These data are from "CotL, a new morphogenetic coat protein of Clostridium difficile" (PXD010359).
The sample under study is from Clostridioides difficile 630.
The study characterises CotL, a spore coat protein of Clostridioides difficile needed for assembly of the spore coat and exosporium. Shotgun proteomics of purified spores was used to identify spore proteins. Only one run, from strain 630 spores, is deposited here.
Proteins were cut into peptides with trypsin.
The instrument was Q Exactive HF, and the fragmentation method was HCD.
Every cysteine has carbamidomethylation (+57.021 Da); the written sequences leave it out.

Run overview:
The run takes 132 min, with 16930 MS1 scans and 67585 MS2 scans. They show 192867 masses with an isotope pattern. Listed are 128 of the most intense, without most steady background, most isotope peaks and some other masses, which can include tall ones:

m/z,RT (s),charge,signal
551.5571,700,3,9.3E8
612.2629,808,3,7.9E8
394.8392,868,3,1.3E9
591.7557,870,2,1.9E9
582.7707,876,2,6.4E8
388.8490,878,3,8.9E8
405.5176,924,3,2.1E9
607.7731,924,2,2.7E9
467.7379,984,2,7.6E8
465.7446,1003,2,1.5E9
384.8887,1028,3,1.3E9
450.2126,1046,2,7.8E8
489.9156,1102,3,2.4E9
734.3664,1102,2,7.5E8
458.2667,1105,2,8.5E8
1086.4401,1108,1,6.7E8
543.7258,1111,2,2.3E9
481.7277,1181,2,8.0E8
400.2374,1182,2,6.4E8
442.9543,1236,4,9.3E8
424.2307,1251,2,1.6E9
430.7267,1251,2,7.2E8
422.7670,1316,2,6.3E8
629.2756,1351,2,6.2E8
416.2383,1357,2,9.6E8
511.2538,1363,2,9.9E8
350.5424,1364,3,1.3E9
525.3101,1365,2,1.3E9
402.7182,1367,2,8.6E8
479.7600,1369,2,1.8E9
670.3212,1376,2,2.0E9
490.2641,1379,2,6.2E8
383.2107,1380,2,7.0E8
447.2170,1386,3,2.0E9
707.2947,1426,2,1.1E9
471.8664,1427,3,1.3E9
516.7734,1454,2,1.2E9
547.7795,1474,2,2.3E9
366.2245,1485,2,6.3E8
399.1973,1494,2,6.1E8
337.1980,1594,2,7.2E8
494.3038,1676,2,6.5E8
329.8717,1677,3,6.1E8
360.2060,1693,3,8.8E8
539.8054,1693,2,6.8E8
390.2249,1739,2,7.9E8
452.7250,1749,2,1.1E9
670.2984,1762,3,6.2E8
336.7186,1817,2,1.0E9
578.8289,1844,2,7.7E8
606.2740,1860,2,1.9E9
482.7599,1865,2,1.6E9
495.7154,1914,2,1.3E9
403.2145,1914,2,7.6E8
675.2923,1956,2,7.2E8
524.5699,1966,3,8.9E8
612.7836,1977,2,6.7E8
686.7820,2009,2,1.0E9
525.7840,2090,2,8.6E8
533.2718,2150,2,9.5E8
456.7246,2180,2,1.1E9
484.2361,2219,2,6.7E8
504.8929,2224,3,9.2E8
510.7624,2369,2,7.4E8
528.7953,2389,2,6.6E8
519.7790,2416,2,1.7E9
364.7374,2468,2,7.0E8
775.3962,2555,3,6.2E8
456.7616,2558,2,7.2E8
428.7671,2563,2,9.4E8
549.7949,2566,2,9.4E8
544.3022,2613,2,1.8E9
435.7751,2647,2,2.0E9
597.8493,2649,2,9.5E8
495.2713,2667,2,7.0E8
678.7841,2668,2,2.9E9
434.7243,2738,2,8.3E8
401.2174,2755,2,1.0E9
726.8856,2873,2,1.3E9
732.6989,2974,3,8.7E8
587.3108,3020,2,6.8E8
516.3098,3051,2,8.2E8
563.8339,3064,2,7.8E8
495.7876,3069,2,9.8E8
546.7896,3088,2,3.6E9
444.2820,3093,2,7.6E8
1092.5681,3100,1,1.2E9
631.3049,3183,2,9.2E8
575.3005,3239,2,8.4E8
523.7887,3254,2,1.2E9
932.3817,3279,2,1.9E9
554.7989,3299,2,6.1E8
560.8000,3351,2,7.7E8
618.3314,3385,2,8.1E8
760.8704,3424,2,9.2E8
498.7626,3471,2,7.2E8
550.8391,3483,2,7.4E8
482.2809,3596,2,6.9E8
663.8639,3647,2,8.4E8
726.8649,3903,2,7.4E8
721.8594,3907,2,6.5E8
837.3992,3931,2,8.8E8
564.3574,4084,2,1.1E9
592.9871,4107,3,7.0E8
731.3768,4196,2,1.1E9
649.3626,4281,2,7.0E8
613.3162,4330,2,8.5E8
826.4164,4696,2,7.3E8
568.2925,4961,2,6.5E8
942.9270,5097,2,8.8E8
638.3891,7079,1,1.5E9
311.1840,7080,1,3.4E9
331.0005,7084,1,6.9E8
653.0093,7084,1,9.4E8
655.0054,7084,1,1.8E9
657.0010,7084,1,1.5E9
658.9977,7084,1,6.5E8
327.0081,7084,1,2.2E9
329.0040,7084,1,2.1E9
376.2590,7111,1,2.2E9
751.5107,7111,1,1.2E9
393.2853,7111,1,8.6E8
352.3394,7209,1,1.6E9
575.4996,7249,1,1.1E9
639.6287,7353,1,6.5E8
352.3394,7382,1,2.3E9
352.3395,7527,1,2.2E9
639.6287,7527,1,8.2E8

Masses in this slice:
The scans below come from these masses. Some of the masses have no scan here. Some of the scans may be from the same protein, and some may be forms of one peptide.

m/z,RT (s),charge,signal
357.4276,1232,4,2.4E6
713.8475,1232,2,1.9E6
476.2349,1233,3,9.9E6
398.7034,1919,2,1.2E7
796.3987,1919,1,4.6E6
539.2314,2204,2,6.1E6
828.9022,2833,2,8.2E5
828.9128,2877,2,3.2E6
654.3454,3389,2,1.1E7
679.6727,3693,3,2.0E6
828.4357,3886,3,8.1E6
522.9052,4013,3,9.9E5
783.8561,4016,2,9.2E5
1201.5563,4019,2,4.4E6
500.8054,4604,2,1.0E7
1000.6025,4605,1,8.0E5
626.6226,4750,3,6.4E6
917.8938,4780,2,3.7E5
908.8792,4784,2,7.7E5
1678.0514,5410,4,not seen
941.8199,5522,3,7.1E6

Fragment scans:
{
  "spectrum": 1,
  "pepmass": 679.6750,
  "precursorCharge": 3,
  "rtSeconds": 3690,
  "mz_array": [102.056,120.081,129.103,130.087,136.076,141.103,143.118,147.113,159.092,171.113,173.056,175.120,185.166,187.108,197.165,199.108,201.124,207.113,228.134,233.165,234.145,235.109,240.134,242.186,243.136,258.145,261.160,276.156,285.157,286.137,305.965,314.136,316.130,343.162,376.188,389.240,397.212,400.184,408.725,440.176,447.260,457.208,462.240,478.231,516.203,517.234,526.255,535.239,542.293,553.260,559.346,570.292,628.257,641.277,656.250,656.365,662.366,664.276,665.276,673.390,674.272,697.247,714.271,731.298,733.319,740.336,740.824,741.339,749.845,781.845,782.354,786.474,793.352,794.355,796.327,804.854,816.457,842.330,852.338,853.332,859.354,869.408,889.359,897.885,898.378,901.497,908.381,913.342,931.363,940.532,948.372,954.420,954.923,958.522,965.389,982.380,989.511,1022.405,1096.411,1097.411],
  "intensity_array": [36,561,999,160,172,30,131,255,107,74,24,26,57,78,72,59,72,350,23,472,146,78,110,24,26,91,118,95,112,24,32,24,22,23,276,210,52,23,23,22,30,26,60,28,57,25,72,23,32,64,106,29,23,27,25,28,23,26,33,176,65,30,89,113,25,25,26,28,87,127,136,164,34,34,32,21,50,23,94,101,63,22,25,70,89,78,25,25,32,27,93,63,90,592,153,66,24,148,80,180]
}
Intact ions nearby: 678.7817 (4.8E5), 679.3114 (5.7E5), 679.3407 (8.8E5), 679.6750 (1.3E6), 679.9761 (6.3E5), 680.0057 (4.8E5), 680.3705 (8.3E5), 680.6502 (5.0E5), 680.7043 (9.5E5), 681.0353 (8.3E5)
Annotation: 147.113 [y1] | 276.156 [y2] | 389.240 [y3] | 559.346 [y5] | 673.390 [y6] | 786.474 [y7] | 901.497 [y8] | 958.522 [y9] | 235.109 [b2] | 478.231 [b4] | 793.352 [b7] | 908.381 [b8] | 965.389 [b9] | 129.103 [y1-H2O] | 130.087 [y1-NH3] | 258.145 [y2-H2O] | 656.365 [y6-NH3] | 948.372 [b9-NH3] | 207.113 [a2] | 228.134 [int(GIG)] | 285.157 [int(ING)] | 343.162 [int(DIN)] | 400.184 [int(NDGI)] | 102.056 [imm(E)] | 120.081 [imm(F)] | 794.355 [b7 isotope]
Top hit: SFKDSNNDGIGDINGIIEK at M+1
Conf.: 90%
Lower-ranked matches: nothing close
From: Trehalose-6-phosphate hydrolase (treA, Q184S7)

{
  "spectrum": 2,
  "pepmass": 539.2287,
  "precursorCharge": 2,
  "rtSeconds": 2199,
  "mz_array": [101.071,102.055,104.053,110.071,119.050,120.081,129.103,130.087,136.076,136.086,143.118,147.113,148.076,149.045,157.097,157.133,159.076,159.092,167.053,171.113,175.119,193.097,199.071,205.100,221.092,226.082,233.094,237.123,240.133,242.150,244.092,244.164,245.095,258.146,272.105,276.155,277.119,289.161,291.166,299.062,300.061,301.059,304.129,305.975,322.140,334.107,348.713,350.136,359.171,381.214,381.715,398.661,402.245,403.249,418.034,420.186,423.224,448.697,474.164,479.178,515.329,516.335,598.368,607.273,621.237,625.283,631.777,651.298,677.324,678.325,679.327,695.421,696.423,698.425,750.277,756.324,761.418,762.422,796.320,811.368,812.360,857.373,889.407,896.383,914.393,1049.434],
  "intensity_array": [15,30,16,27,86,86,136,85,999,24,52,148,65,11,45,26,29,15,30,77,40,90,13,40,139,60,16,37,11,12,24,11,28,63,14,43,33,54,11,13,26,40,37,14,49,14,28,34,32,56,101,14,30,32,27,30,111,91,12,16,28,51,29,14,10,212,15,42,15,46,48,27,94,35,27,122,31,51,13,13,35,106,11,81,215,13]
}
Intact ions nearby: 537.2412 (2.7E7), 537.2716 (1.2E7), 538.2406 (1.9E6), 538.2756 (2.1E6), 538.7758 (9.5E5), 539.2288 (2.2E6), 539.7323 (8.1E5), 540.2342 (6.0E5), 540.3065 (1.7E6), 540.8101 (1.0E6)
Annotation: 147.113 [y1] | 276.155 [y2] | 423.224 [y3] | 625.283 [y5] | 756.324 [y6] | 857.373 [y7] | 914.393 [y8] | 221.092 [b2] | 322.140 [b3] | 129.103 [y1-H2O] | 130.087 [y1-NH3] | 258.146 [y2-H2O] | 607.273 [y5-H2O] | 420.186 [y7-H2O 2+] | 896.383 [y8-H2O] | 448.697 [y8-H2O 2+] | 304.129 [b3-H2O] | 193.097 [a2] | 159.076 [int(GT)] | 205.100 [int(TM-CO)] | 233.094 [int(TM)] | 277.119 [int(FE)] | 334.107 [int(MSD)] | 350.136 [int(SDF)] | 479.178 [int(SDFE)] | 102.055 [imm(E)] | 104.053 [imm(M)] | 120.081 [imm(F)] | 136.076 [imm(Y)]
Top hit: YGTMSDFEK
Conf.: 90%
Lower-ranked matches: nothing close
From: Trehalose-6-phosphate hydrolase (treA, Q184S7)

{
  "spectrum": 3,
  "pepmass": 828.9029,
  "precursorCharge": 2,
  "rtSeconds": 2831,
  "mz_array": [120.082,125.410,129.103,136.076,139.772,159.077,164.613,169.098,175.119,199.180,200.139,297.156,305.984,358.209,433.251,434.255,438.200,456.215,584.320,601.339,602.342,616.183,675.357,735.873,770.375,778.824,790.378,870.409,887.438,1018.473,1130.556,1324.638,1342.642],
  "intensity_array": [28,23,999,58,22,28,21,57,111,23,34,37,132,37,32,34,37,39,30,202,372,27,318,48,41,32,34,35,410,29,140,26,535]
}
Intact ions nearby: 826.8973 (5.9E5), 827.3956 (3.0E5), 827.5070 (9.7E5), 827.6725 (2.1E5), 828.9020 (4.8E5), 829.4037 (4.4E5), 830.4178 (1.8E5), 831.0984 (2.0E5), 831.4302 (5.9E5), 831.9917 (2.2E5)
Annotation: 175.119 [y1] | 675.357 [y5] | 790.378 [y6] | 887.438 [y7] | 1130.556 [y10] | 1342.642 [y12] | 735.873 [y13 2+] | 770.375 [b8] | 358.209 [y3-NH3] | 870.409 [y7-NH3] | 1324.638 [y12-H2O] | 297.156 [b3-H2O] | 159.077 [a2] | 200.139 [int(AK)]
Top hit: DAKPDGSVPN(deam)NWISR
Conf.: 98%
Lower-ranked matches: nothing close
From: Trehalose-6-phosphate hydrolase (treA, Q184S7)

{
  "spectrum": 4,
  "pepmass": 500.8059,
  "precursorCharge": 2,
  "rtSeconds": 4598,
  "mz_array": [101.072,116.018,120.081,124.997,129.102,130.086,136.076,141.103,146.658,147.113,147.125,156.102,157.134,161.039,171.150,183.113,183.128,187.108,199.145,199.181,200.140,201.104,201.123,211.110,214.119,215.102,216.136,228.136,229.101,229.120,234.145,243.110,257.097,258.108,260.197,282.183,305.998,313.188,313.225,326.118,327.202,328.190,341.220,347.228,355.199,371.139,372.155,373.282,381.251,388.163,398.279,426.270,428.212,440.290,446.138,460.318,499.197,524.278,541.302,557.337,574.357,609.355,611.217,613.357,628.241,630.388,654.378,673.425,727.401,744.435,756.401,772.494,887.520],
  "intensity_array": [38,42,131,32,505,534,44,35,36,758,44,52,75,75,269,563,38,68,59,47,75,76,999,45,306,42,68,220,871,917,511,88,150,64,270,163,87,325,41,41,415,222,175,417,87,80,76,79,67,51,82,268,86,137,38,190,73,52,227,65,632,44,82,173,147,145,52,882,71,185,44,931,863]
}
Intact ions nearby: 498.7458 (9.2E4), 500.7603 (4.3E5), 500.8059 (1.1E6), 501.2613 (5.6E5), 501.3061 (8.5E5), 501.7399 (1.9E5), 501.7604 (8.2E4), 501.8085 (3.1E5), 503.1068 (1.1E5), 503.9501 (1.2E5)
Annotation: 147.113 [y1] | 234.145 [y2] | 347.228 [y3] | 460.318 [y4] | 574.357 [y5] | 673.425 [y6] | 772.494 [y7] | 887.520 [y8] | 229.120 [b2] | 328.190 [b3] | 541.302 [b5] | 654.378 [b6] | 129.102 [y1-H2O] | 130.086 [y1-NH3] | 216.136 [y2-H2O] | 557.337 [y5-NH3] | 211.110 [b2-H2O] | 524.278 [b5-NH3] | 201.123 [a2] | 171.150 [int(VV-CO)] | 187.108 [int(DV-CO)] | 199.145 [int(VV)] | 200.140 [int(NL-CO)] | 214.119 [int(VN)] | 215.102 [int(DV)] | 228.136 [int(NL)] | 313.188 [int(VVN)] | 327.202 [int(VNL)] | 341.220 [int(NLL)] | 426.270 [int(VVNL)] | 428.212 [int(DVVN)] | 440.290 [int(VNLL)]
Top hit: LDVVNLLSK
Conf.: 99%
Lower-ranked matches: nothing close
From: Trehalose-6-phosphate hydrolase (treA, Q184S7)

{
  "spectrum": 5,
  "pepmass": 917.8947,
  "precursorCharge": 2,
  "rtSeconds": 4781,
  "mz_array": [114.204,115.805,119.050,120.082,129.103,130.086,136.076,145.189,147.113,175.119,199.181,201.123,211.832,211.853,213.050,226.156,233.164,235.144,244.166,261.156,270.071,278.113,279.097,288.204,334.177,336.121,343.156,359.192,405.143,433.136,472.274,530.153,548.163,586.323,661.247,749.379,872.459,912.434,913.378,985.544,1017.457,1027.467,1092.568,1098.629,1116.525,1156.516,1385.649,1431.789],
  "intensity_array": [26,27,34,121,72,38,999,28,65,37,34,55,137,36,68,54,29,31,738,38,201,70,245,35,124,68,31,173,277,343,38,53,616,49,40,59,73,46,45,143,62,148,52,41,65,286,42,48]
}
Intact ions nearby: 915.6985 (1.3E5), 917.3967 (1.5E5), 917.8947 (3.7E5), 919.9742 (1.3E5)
Annotation: 147.113 [y1] | 244.166 [y2] | 359.192 [y3] | 472.274 [y4] | 586.323 [y5] | 749.379 [y6] | 912.434 [y7] | 1027.467 [y8] | 1156.516 [y9] | 129.103 [y1-H2O] | 130.086 [y1-NH3] | 226.156 [y2-H2O] | 213.050 [b2-NH3] | 270.071 [b3-NH3] | 433.136 [b4-NH3] | 548.163 [b5-NH3] | 661.247 [b6-NH3] | 278.113 [int(YN)] | 279.097 [int(YD)] | 336.121 [int(GYD)] | 136.076 [imm(Y)]
Top hit: DNGYDIEDYYNIDPK at M+1
Conf.: 80%
Lower-ranked matches: DN(deam)GYDIEDYYNIDPK 20%
The 1 Da shift has two readings: isotope or deamidation.
From: Trehalose-6-phosphate hydrolase (treA, Q184S7)

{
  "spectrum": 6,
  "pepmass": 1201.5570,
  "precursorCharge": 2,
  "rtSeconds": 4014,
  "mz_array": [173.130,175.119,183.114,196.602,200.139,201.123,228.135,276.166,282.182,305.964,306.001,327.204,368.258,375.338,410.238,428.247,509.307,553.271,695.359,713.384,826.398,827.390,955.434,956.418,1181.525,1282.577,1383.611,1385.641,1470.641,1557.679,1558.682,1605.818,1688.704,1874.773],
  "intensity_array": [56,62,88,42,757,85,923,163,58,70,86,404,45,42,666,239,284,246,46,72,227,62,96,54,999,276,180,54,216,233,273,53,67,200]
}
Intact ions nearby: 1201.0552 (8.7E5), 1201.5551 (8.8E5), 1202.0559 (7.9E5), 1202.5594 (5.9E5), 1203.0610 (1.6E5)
Annotation: 175.119 [y1] | 276.166 [y2] | 553.271 [y4] | 826.398 [y6] | 955.434 [y7] | 1181.525 [y9] | 1282.577 [y10] | 1383.611 [y11] | 1470.641 [y12] | 1557.679 [y13] | 1688.704 [y14] | 1874.773 [y16] | 228.135 [b2] | 327.204 [b3] | 428.247 [b4] | 713.384 [b7] | 410.238 [b4-H2O] | 509.307 [b5-H2O] | 695.359 [b7-H2O] | 827.390 [b8-NH3] | 1558.682 [b15-NH3] | 200.139 [a2] | 173.130 [int(VT-CO)] | 183.114 [int(VT-H2O)] | 201.123 [int(VT)]
Top hit: NIVTVGEMSSTTPEECINYTR at M+1
Conf.: 99%
Lower-ranked matches: nothing close
From: Trehalose-6-phosphate hydrolase (treA, Q184S7)

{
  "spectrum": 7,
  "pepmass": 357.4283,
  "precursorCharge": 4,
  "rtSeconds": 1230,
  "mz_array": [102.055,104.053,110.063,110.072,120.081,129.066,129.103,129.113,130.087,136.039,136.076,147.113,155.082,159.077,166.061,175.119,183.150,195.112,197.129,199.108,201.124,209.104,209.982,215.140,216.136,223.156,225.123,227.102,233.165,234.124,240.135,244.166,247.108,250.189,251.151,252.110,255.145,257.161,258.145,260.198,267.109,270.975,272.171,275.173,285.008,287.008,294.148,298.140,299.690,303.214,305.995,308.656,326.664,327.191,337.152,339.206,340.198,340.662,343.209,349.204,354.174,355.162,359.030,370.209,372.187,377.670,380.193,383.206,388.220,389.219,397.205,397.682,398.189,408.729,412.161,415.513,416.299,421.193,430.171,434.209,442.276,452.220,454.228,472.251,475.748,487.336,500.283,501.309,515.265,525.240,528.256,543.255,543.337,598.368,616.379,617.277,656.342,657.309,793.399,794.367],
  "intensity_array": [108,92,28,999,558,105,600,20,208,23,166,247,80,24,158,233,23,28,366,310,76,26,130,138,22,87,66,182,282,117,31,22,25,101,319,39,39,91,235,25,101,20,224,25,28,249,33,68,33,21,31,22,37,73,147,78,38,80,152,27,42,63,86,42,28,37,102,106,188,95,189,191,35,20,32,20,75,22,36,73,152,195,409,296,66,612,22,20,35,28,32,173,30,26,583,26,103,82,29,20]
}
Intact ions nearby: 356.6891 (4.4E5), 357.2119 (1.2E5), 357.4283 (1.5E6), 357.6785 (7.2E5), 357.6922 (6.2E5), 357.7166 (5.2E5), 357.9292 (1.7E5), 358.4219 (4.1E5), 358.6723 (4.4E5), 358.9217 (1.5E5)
Annotation: 147.113 [y1] | 275.173 [y2] | 389.219 [y3] | 195.112 [y3 2+] | 657.309 [y10 2+] | 251.151 [b2] | 380.193 [b3] | 543.255 [b4] | 656.342 [b5] | 793.399 [b6] | 397.205 [b6 2+] | 454.228 [b7 2+] | 129.103 [y1-H2O] | 130.087 [y1-NH3] | 257.161 [y2-H2O] | 258.145 [y2-NH3] | 372.187 [y3-NH3] | 617.277 [y5-NH3] | 377.670 [y6-NH3 2+] | 434.209 [y7-NH3 2+] | 525.240 [b4-H2O] | 223.156 [a2] | 515.265 [a4] | 412.161 [int(HEY-H2O)] | 430.171 [int(HEY)] | 528.256 [int(YLHN)] | 102.055 [imm(E)] | 104.053 [imm(M)] | 110.072 [imm(H)] | 136.076 [imm(Y)]
Top hit: IHEYLHNMNQK
Conf.: 99%
Lower-ranked matches: nothing close
From: Trehalose-6-phosphate hydrolase (treA, Q184S7)

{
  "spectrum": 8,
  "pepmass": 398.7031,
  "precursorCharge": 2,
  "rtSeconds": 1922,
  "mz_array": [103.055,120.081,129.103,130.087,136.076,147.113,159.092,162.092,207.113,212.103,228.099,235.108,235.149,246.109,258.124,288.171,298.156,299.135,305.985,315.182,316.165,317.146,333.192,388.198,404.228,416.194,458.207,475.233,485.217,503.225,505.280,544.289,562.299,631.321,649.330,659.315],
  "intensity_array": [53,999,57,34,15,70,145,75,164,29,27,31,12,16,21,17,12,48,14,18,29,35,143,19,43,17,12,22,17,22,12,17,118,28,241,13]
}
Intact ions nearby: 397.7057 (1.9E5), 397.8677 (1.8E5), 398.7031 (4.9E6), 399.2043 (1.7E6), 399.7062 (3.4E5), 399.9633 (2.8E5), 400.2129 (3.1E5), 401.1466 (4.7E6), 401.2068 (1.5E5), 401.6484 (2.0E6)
Annotation: 147.113 [y1] | 333.192 [y2] | 404.228 [y3] | 505.280 [y4] | 562.299 [y5] | 649.330 [y6] | 235.108 [b2] | 129.103 [y1-H2O] | 130.087 [y1-NH3] | 315.182 [y2-H2O] | 316.165 [y2-NH3] | 544.289 [y5-H2O] | 631.321 [y6-H2O] | 207.113 [a2] | 228.099 [int(SGT-H2O)] | 246.109 [int(SGT)] | 258.124 [int(AW)] | 317.146 [int(SGTA)] | 416.194 [int(GTAW)] | 120.081 [imm(F)] | 159.092 [imm(W)]
Top hit: FSGTAWK
Conf.: 99%
Lower-ranked matches: nothing close
From: Trehalose-6-phosphate hydrolase (treA, Q184S7)

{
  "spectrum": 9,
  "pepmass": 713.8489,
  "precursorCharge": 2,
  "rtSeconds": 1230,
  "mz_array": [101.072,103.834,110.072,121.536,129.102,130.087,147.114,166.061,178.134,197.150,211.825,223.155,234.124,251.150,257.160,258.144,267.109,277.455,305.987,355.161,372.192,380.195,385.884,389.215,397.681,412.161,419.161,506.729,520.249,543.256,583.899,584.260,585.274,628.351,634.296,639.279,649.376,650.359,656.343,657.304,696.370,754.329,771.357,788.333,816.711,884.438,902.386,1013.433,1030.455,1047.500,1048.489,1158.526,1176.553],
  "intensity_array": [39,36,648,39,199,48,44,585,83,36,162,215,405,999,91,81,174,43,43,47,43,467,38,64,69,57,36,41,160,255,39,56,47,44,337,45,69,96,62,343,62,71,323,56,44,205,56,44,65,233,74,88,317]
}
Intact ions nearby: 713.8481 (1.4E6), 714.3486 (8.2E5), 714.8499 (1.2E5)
The same neutral mass as scan 7, in a different charge state and at about the same time. Recurring here: scan 7's b2, b3, b4, b5, y1, y3 and y10 2+.
Annotation: 147.114 [y1] | 389.215 [y3] | 520.249 [y4] | 634.296 [y5] | 771.357 [y6] | 884.438 [y7] | 1047.500 [y8] | 1176.553 [y9] | 657.304 [y10 2+] | 251.150 [b2] | 380.195 [b3] | 543.256 [b4] | 656.343 [b5] | 129.102 [y1-H2O] | 130.087 [y1-NH3] | 257.160 [y2-H2O] | 258.144 [y2-NH3] | 372.192 [y3-NH3] | 754.329 [y6-NH3] | 1158.526 [y9-H2O] | 223.155 [a2] | 267.109 [int(HE)] | 101.072 [imm(Q)] | 110.072 [imm(H)]
Top hit: IHEYLHNMNQK
Conf.: 99%
Lower-ranked matches: nothing close
From: Trehalose-6-phosphate hydrolase (treA, Q184S7)

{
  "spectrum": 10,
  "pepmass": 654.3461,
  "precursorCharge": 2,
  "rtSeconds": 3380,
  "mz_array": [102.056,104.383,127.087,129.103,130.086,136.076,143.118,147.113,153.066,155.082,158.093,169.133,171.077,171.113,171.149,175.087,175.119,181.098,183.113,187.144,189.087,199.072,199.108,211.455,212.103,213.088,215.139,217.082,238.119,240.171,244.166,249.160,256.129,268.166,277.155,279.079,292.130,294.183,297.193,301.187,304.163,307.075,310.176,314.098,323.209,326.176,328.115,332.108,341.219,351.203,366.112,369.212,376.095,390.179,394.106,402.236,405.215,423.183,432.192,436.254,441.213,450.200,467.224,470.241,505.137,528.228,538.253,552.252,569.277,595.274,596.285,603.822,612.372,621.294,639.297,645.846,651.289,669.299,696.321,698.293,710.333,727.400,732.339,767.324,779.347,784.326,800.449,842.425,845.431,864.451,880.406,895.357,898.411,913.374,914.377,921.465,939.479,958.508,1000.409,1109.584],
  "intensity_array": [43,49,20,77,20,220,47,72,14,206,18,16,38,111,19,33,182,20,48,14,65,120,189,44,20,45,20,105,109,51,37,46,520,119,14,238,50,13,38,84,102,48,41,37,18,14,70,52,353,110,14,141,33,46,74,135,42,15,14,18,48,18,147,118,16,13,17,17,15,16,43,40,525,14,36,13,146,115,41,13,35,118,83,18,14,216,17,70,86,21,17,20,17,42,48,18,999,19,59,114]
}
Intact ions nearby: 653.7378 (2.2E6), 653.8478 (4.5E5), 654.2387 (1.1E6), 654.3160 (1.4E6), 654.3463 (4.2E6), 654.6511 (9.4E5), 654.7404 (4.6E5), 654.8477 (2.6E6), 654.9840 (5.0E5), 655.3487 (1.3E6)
Annotation: 147.113 [y1] | 244.166 [y2] | 301.187 [y3] | 402.236 [y4] | 612.372 [y6] | 727.400 [y7] | 842.425 [y8] | 939.479 [y9] | 470.241 [y9 2+] | 1109.584 [y11] | 603.822 [y12 2+] | 199.108 [b2] | 256.129 [b3] | 369.212 [b4] | 696.321 [b7] | 129.103 [y1-H2O] | 130.086 [y1-NH3] | 921.465 [y9-H2O] | 181.098 [b2-H2O] | 238.119 [b3-H2O] | 351.203 [b4-H2O] | 171.113 [a2] | 341.219 [a4] | 127.087 [int(PG-CO)] | 155.082 [int(PG)] | 187.144 [int(IT-CO)] | 213.088 [int(PD)] | 215.139 [int(IT)] | 268.166 [int(PGL)] | 328.115 [int(PDD)] | 538.253 [int(PDDPI)] | 595.274 [int(PGLPDD)] | 639.297 [int(PDDPIT)]
Top hit: TPGLPDDPITGPK
Conf.: 99%
Lower-ranked matches: nothing close
From: Trehalose-6-phosphate hydrolase (treA, Q184S7)

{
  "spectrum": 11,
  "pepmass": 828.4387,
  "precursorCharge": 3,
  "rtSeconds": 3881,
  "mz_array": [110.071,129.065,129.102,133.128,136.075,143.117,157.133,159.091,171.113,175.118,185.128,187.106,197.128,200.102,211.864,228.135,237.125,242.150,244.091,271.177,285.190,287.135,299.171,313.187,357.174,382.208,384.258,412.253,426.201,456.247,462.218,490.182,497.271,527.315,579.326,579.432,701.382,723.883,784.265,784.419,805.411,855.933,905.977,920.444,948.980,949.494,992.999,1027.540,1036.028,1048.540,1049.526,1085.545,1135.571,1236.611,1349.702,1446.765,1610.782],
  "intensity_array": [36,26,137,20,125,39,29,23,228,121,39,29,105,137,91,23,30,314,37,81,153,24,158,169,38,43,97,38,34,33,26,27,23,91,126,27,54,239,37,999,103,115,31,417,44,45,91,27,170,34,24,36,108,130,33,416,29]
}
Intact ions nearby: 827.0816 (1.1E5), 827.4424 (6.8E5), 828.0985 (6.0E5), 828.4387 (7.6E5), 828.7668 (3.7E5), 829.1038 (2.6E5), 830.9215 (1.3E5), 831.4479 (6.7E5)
Annotation: no ion series assigned
Top hit: unknown

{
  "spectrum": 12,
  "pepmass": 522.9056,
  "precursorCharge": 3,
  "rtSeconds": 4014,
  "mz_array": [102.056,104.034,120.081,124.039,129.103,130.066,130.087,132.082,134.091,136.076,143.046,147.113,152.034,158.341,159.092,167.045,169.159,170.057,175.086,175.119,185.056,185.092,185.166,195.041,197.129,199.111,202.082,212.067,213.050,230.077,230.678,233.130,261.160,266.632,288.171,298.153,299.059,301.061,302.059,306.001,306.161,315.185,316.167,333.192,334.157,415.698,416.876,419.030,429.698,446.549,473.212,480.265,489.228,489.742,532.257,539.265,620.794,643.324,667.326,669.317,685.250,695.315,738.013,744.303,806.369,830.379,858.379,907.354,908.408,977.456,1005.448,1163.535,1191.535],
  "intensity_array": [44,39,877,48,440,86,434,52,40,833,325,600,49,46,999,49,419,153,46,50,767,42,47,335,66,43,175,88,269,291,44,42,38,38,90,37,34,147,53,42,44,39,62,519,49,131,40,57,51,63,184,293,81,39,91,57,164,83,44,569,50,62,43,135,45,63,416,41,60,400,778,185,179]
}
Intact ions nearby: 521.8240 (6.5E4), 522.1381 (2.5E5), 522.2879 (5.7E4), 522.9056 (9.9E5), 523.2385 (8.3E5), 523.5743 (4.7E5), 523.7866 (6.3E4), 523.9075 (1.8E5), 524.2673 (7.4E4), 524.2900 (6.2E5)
Annotation: 147.113 [y1] | 333.192 [y2] | 480.265 [y3] | 643.324 [y4] | 539.265 [y7 2+] | 620.794 [y8 2+] | 669.317 [y9 2+] | 446.549 [y9 3+] | 230.077 [b2] | 129.103 [y1-H2O] | 130.087 [y1-NH3] | 316.167 [y2-NH3] | 212.067 [b2-H2O] | 213.050 [b2-NH3] | 907.354 [b7-NH3] | 202.082 [a2] | 306.161 [int(FW-CO)] | 334.157 [int(FW)] | 695.315 [int(PYRDY)] | 858.379 [int(PYRDYY)] | 120.081 [imm(F)] | 136.076 [imm(Y)] | 159.092 [imm(W)]
Top hit: DNPYRDYYFWK
Conf.: 98%
Lower-ranked matches: nothing close
From: Trehalose-6-phosphate hydrolase (treA, Q184S7)

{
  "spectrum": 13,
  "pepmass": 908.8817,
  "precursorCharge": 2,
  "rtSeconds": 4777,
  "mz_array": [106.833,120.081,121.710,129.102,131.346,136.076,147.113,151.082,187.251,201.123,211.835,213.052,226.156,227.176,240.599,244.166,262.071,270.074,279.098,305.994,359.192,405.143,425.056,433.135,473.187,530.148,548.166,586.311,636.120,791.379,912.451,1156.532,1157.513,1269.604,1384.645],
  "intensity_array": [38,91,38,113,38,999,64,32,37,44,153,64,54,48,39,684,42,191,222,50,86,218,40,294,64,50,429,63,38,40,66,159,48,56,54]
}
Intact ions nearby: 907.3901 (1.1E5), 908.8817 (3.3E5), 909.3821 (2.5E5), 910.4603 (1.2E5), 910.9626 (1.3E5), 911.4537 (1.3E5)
Annotation: 147.113 [y1] | 244.166 [y2] | 359.192 [y3] | 586.311 [y5] | 912.451 [y7] | 1156.532 [y9] | 1269.604 [y10] | 1384.645 [y11] | 213.052 [b2] | 270.074 [b3] | 433.135 [b4] | 548.166 [b5] | 129.102 [y1-H2O] | 226.156 [y2-H2O] | 530.148 [b5-H2O] | 405.143 [a4] | 279.098 [int(YD)] | 473.187 [int(DIED)] | 136.076 [imm(Y)]
Top hit: DN(-nh3)GYDIEDYYNIDPK
Conf.: 75%
Lower-ranked matches: another sequence or form 25%
From: Trehalose-6-phosphate hydrolase (treA, Q184S7), if the peptide is right

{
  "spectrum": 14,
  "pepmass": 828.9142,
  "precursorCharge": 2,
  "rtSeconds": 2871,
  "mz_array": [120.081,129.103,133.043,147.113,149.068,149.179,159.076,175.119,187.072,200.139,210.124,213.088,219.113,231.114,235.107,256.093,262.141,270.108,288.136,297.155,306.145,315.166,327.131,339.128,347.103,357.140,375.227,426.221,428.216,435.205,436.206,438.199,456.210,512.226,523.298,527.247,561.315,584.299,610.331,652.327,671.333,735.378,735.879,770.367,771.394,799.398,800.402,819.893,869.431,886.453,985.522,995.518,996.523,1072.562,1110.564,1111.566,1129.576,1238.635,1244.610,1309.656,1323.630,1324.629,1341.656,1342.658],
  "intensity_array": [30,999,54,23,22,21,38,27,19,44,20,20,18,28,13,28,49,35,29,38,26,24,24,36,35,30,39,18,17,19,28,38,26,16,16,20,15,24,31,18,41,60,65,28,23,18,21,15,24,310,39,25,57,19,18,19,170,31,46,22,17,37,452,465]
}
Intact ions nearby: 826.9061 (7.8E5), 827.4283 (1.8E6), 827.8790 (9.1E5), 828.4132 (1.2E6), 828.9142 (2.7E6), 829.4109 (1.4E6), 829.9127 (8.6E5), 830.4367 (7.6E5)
Annotation: 175.119 [y1] | 561.315 [y4] | 886.453 [y7] | 985.522 [y8] | 1072.562 [y9] | 1129.576 [y10] | 1244.610 [y11] | 1341.656 [y12] | 671.333 [y12 2+] | 735.378 [y13 2+] | 187.072 [b2] | 315.166 [b3] | 527.247 [b5] | 770.367 [b8] | 771.394 [y6-H2O] | 869.431 [y7-NH3] | 1111.566 [y10-H2O] | 1324.629 [y12-NH3] | 297.155 [b3-H2O] | 159.076 [a2] | 819.893 [precursor-NH3 2+] | 270.108 [int(PDG)] | 357.140 [int(PDGS)] | 456.210 [int(PDGSV)] | 512.226 [int(PNNW)] | 735.879 [y13 2+ isotope] | 1342.658 [y12 isotope]
Top hit: DAKPDGSVPNNWISR at M+1
Conf.: 99%
Lower-ranked matches: nothing close
From: Trehalose-6-phosphate hydrolase (treA, Q184S7)

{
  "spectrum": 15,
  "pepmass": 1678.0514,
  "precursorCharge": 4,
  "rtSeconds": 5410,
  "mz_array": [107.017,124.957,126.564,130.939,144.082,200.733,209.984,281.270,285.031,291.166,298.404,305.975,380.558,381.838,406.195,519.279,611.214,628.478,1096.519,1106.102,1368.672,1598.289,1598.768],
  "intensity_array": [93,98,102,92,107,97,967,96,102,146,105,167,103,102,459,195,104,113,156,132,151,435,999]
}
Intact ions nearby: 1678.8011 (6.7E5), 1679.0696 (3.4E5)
Annotation: no ion series assigned
Top hit: no confident match

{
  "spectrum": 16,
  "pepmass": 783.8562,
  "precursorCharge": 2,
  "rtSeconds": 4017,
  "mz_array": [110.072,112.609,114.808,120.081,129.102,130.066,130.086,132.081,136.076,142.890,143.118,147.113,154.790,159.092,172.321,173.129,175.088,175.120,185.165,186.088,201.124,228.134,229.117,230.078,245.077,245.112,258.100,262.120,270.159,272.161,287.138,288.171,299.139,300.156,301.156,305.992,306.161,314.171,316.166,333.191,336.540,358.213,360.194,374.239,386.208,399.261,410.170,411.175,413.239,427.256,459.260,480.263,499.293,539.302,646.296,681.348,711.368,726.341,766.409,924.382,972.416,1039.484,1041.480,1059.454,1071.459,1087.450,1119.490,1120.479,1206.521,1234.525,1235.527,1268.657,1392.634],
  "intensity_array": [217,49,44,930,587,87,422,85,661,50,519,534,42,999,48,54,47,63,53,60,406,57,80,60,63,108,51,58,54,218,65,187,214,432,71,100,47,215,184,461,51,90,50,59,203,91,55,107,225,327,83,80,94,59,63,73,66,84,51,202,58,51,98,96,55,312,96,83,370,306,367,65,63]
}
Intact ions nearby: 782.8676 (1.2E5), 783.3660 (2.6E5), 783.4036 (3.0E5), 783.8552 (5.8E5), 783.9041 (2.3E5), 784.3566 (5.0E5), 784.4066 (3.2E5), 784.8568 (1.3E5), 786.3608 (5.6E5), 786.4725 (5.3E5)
The same neutral mass as scan 12, in a different charge state and at about the same time. Shared peaks include that scan's b2, y1, y2 and y3.
Annotation: 147.113 [y1] | 333.191 [y2] | 480.263 [y3] | 726.341 [y10 2+] | 230.078 [b2] | 646.296 [b5] | 924.382 [b7] | 1087.450 [b8] | 1234.525 [b9] | 129.102 [y1-H2O] | 130.086 [y1-NH3] | 316.166 [y2-NH3] | 299.139 [a3] | 1059.454 [a8] | 1206.521 [a9] | 120.081 [imm(F)] | 136.076 [imm(Y)] | 159.092 [imm(W)] | 1235.527 [b9 isotope]
Top hit: DNPYRDYYFWK
Conf.: 90%
Lower-ranked matches: nothing close
From: Trehalose-6-phosphate hydrolase (treA, Q184S7)

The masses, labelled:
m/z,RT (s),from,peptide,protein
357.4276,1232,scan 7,IHEYLHNMNQK,treA
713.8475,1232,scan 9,IHEYLHNMNQK,treA
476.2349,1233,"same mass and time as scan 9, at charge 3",IHEYLHNMNQK,treA
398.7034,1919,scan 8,FSGTAWK,treA
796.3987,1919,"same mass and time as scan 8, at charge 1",FSGTAWK,treA
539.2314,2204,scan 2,YGTMSDFEK,treA
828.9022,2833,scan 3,DAKPDGSVPN(deam)NWISR,treA
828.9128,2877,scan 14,DAKPDGSVPNNWISR at M+1,treA
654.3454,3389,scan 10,TPGLPDDPITGPK,treA
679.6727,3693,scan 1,SFKDSNNDGIGDINGIIEK at M+1,treA
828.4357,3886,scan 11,unknown,-
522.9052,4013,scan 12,DNPYRDYYFWK,treA
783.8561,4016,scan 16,DNPYRDYYFWK,treA
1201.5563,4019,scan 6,NIVTVGEMSSTTPEECINYTR at M+1,treA
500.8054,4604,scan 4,LDVVNLLSK,treA
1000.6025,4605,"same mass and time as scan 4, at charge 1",LDVVNLLSK,treA
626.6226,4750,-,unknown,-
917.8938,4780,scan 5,DNGYDIEDYYNIDPK at M+1 (uncertain),treA
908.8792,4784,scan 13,DN(-nh3)GYDIEDYYNIDPK (uncertain),"treA, if the peptide is right"
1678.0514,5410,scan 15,unknown,-
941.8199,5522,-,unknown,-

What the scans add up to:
- Scans 1, 2, 3, 4, 5, 6, 7, 8, 9, 10, 12, 14 and 16: 10 peptides of Trehalose-6-phosphate hydrolase (treA, Q184S7). These scans cover residues 17-35, 59-82, 118-150, 198-219, 232-242 and 248-268 of its 555 residues. Scan 13 may belong here too.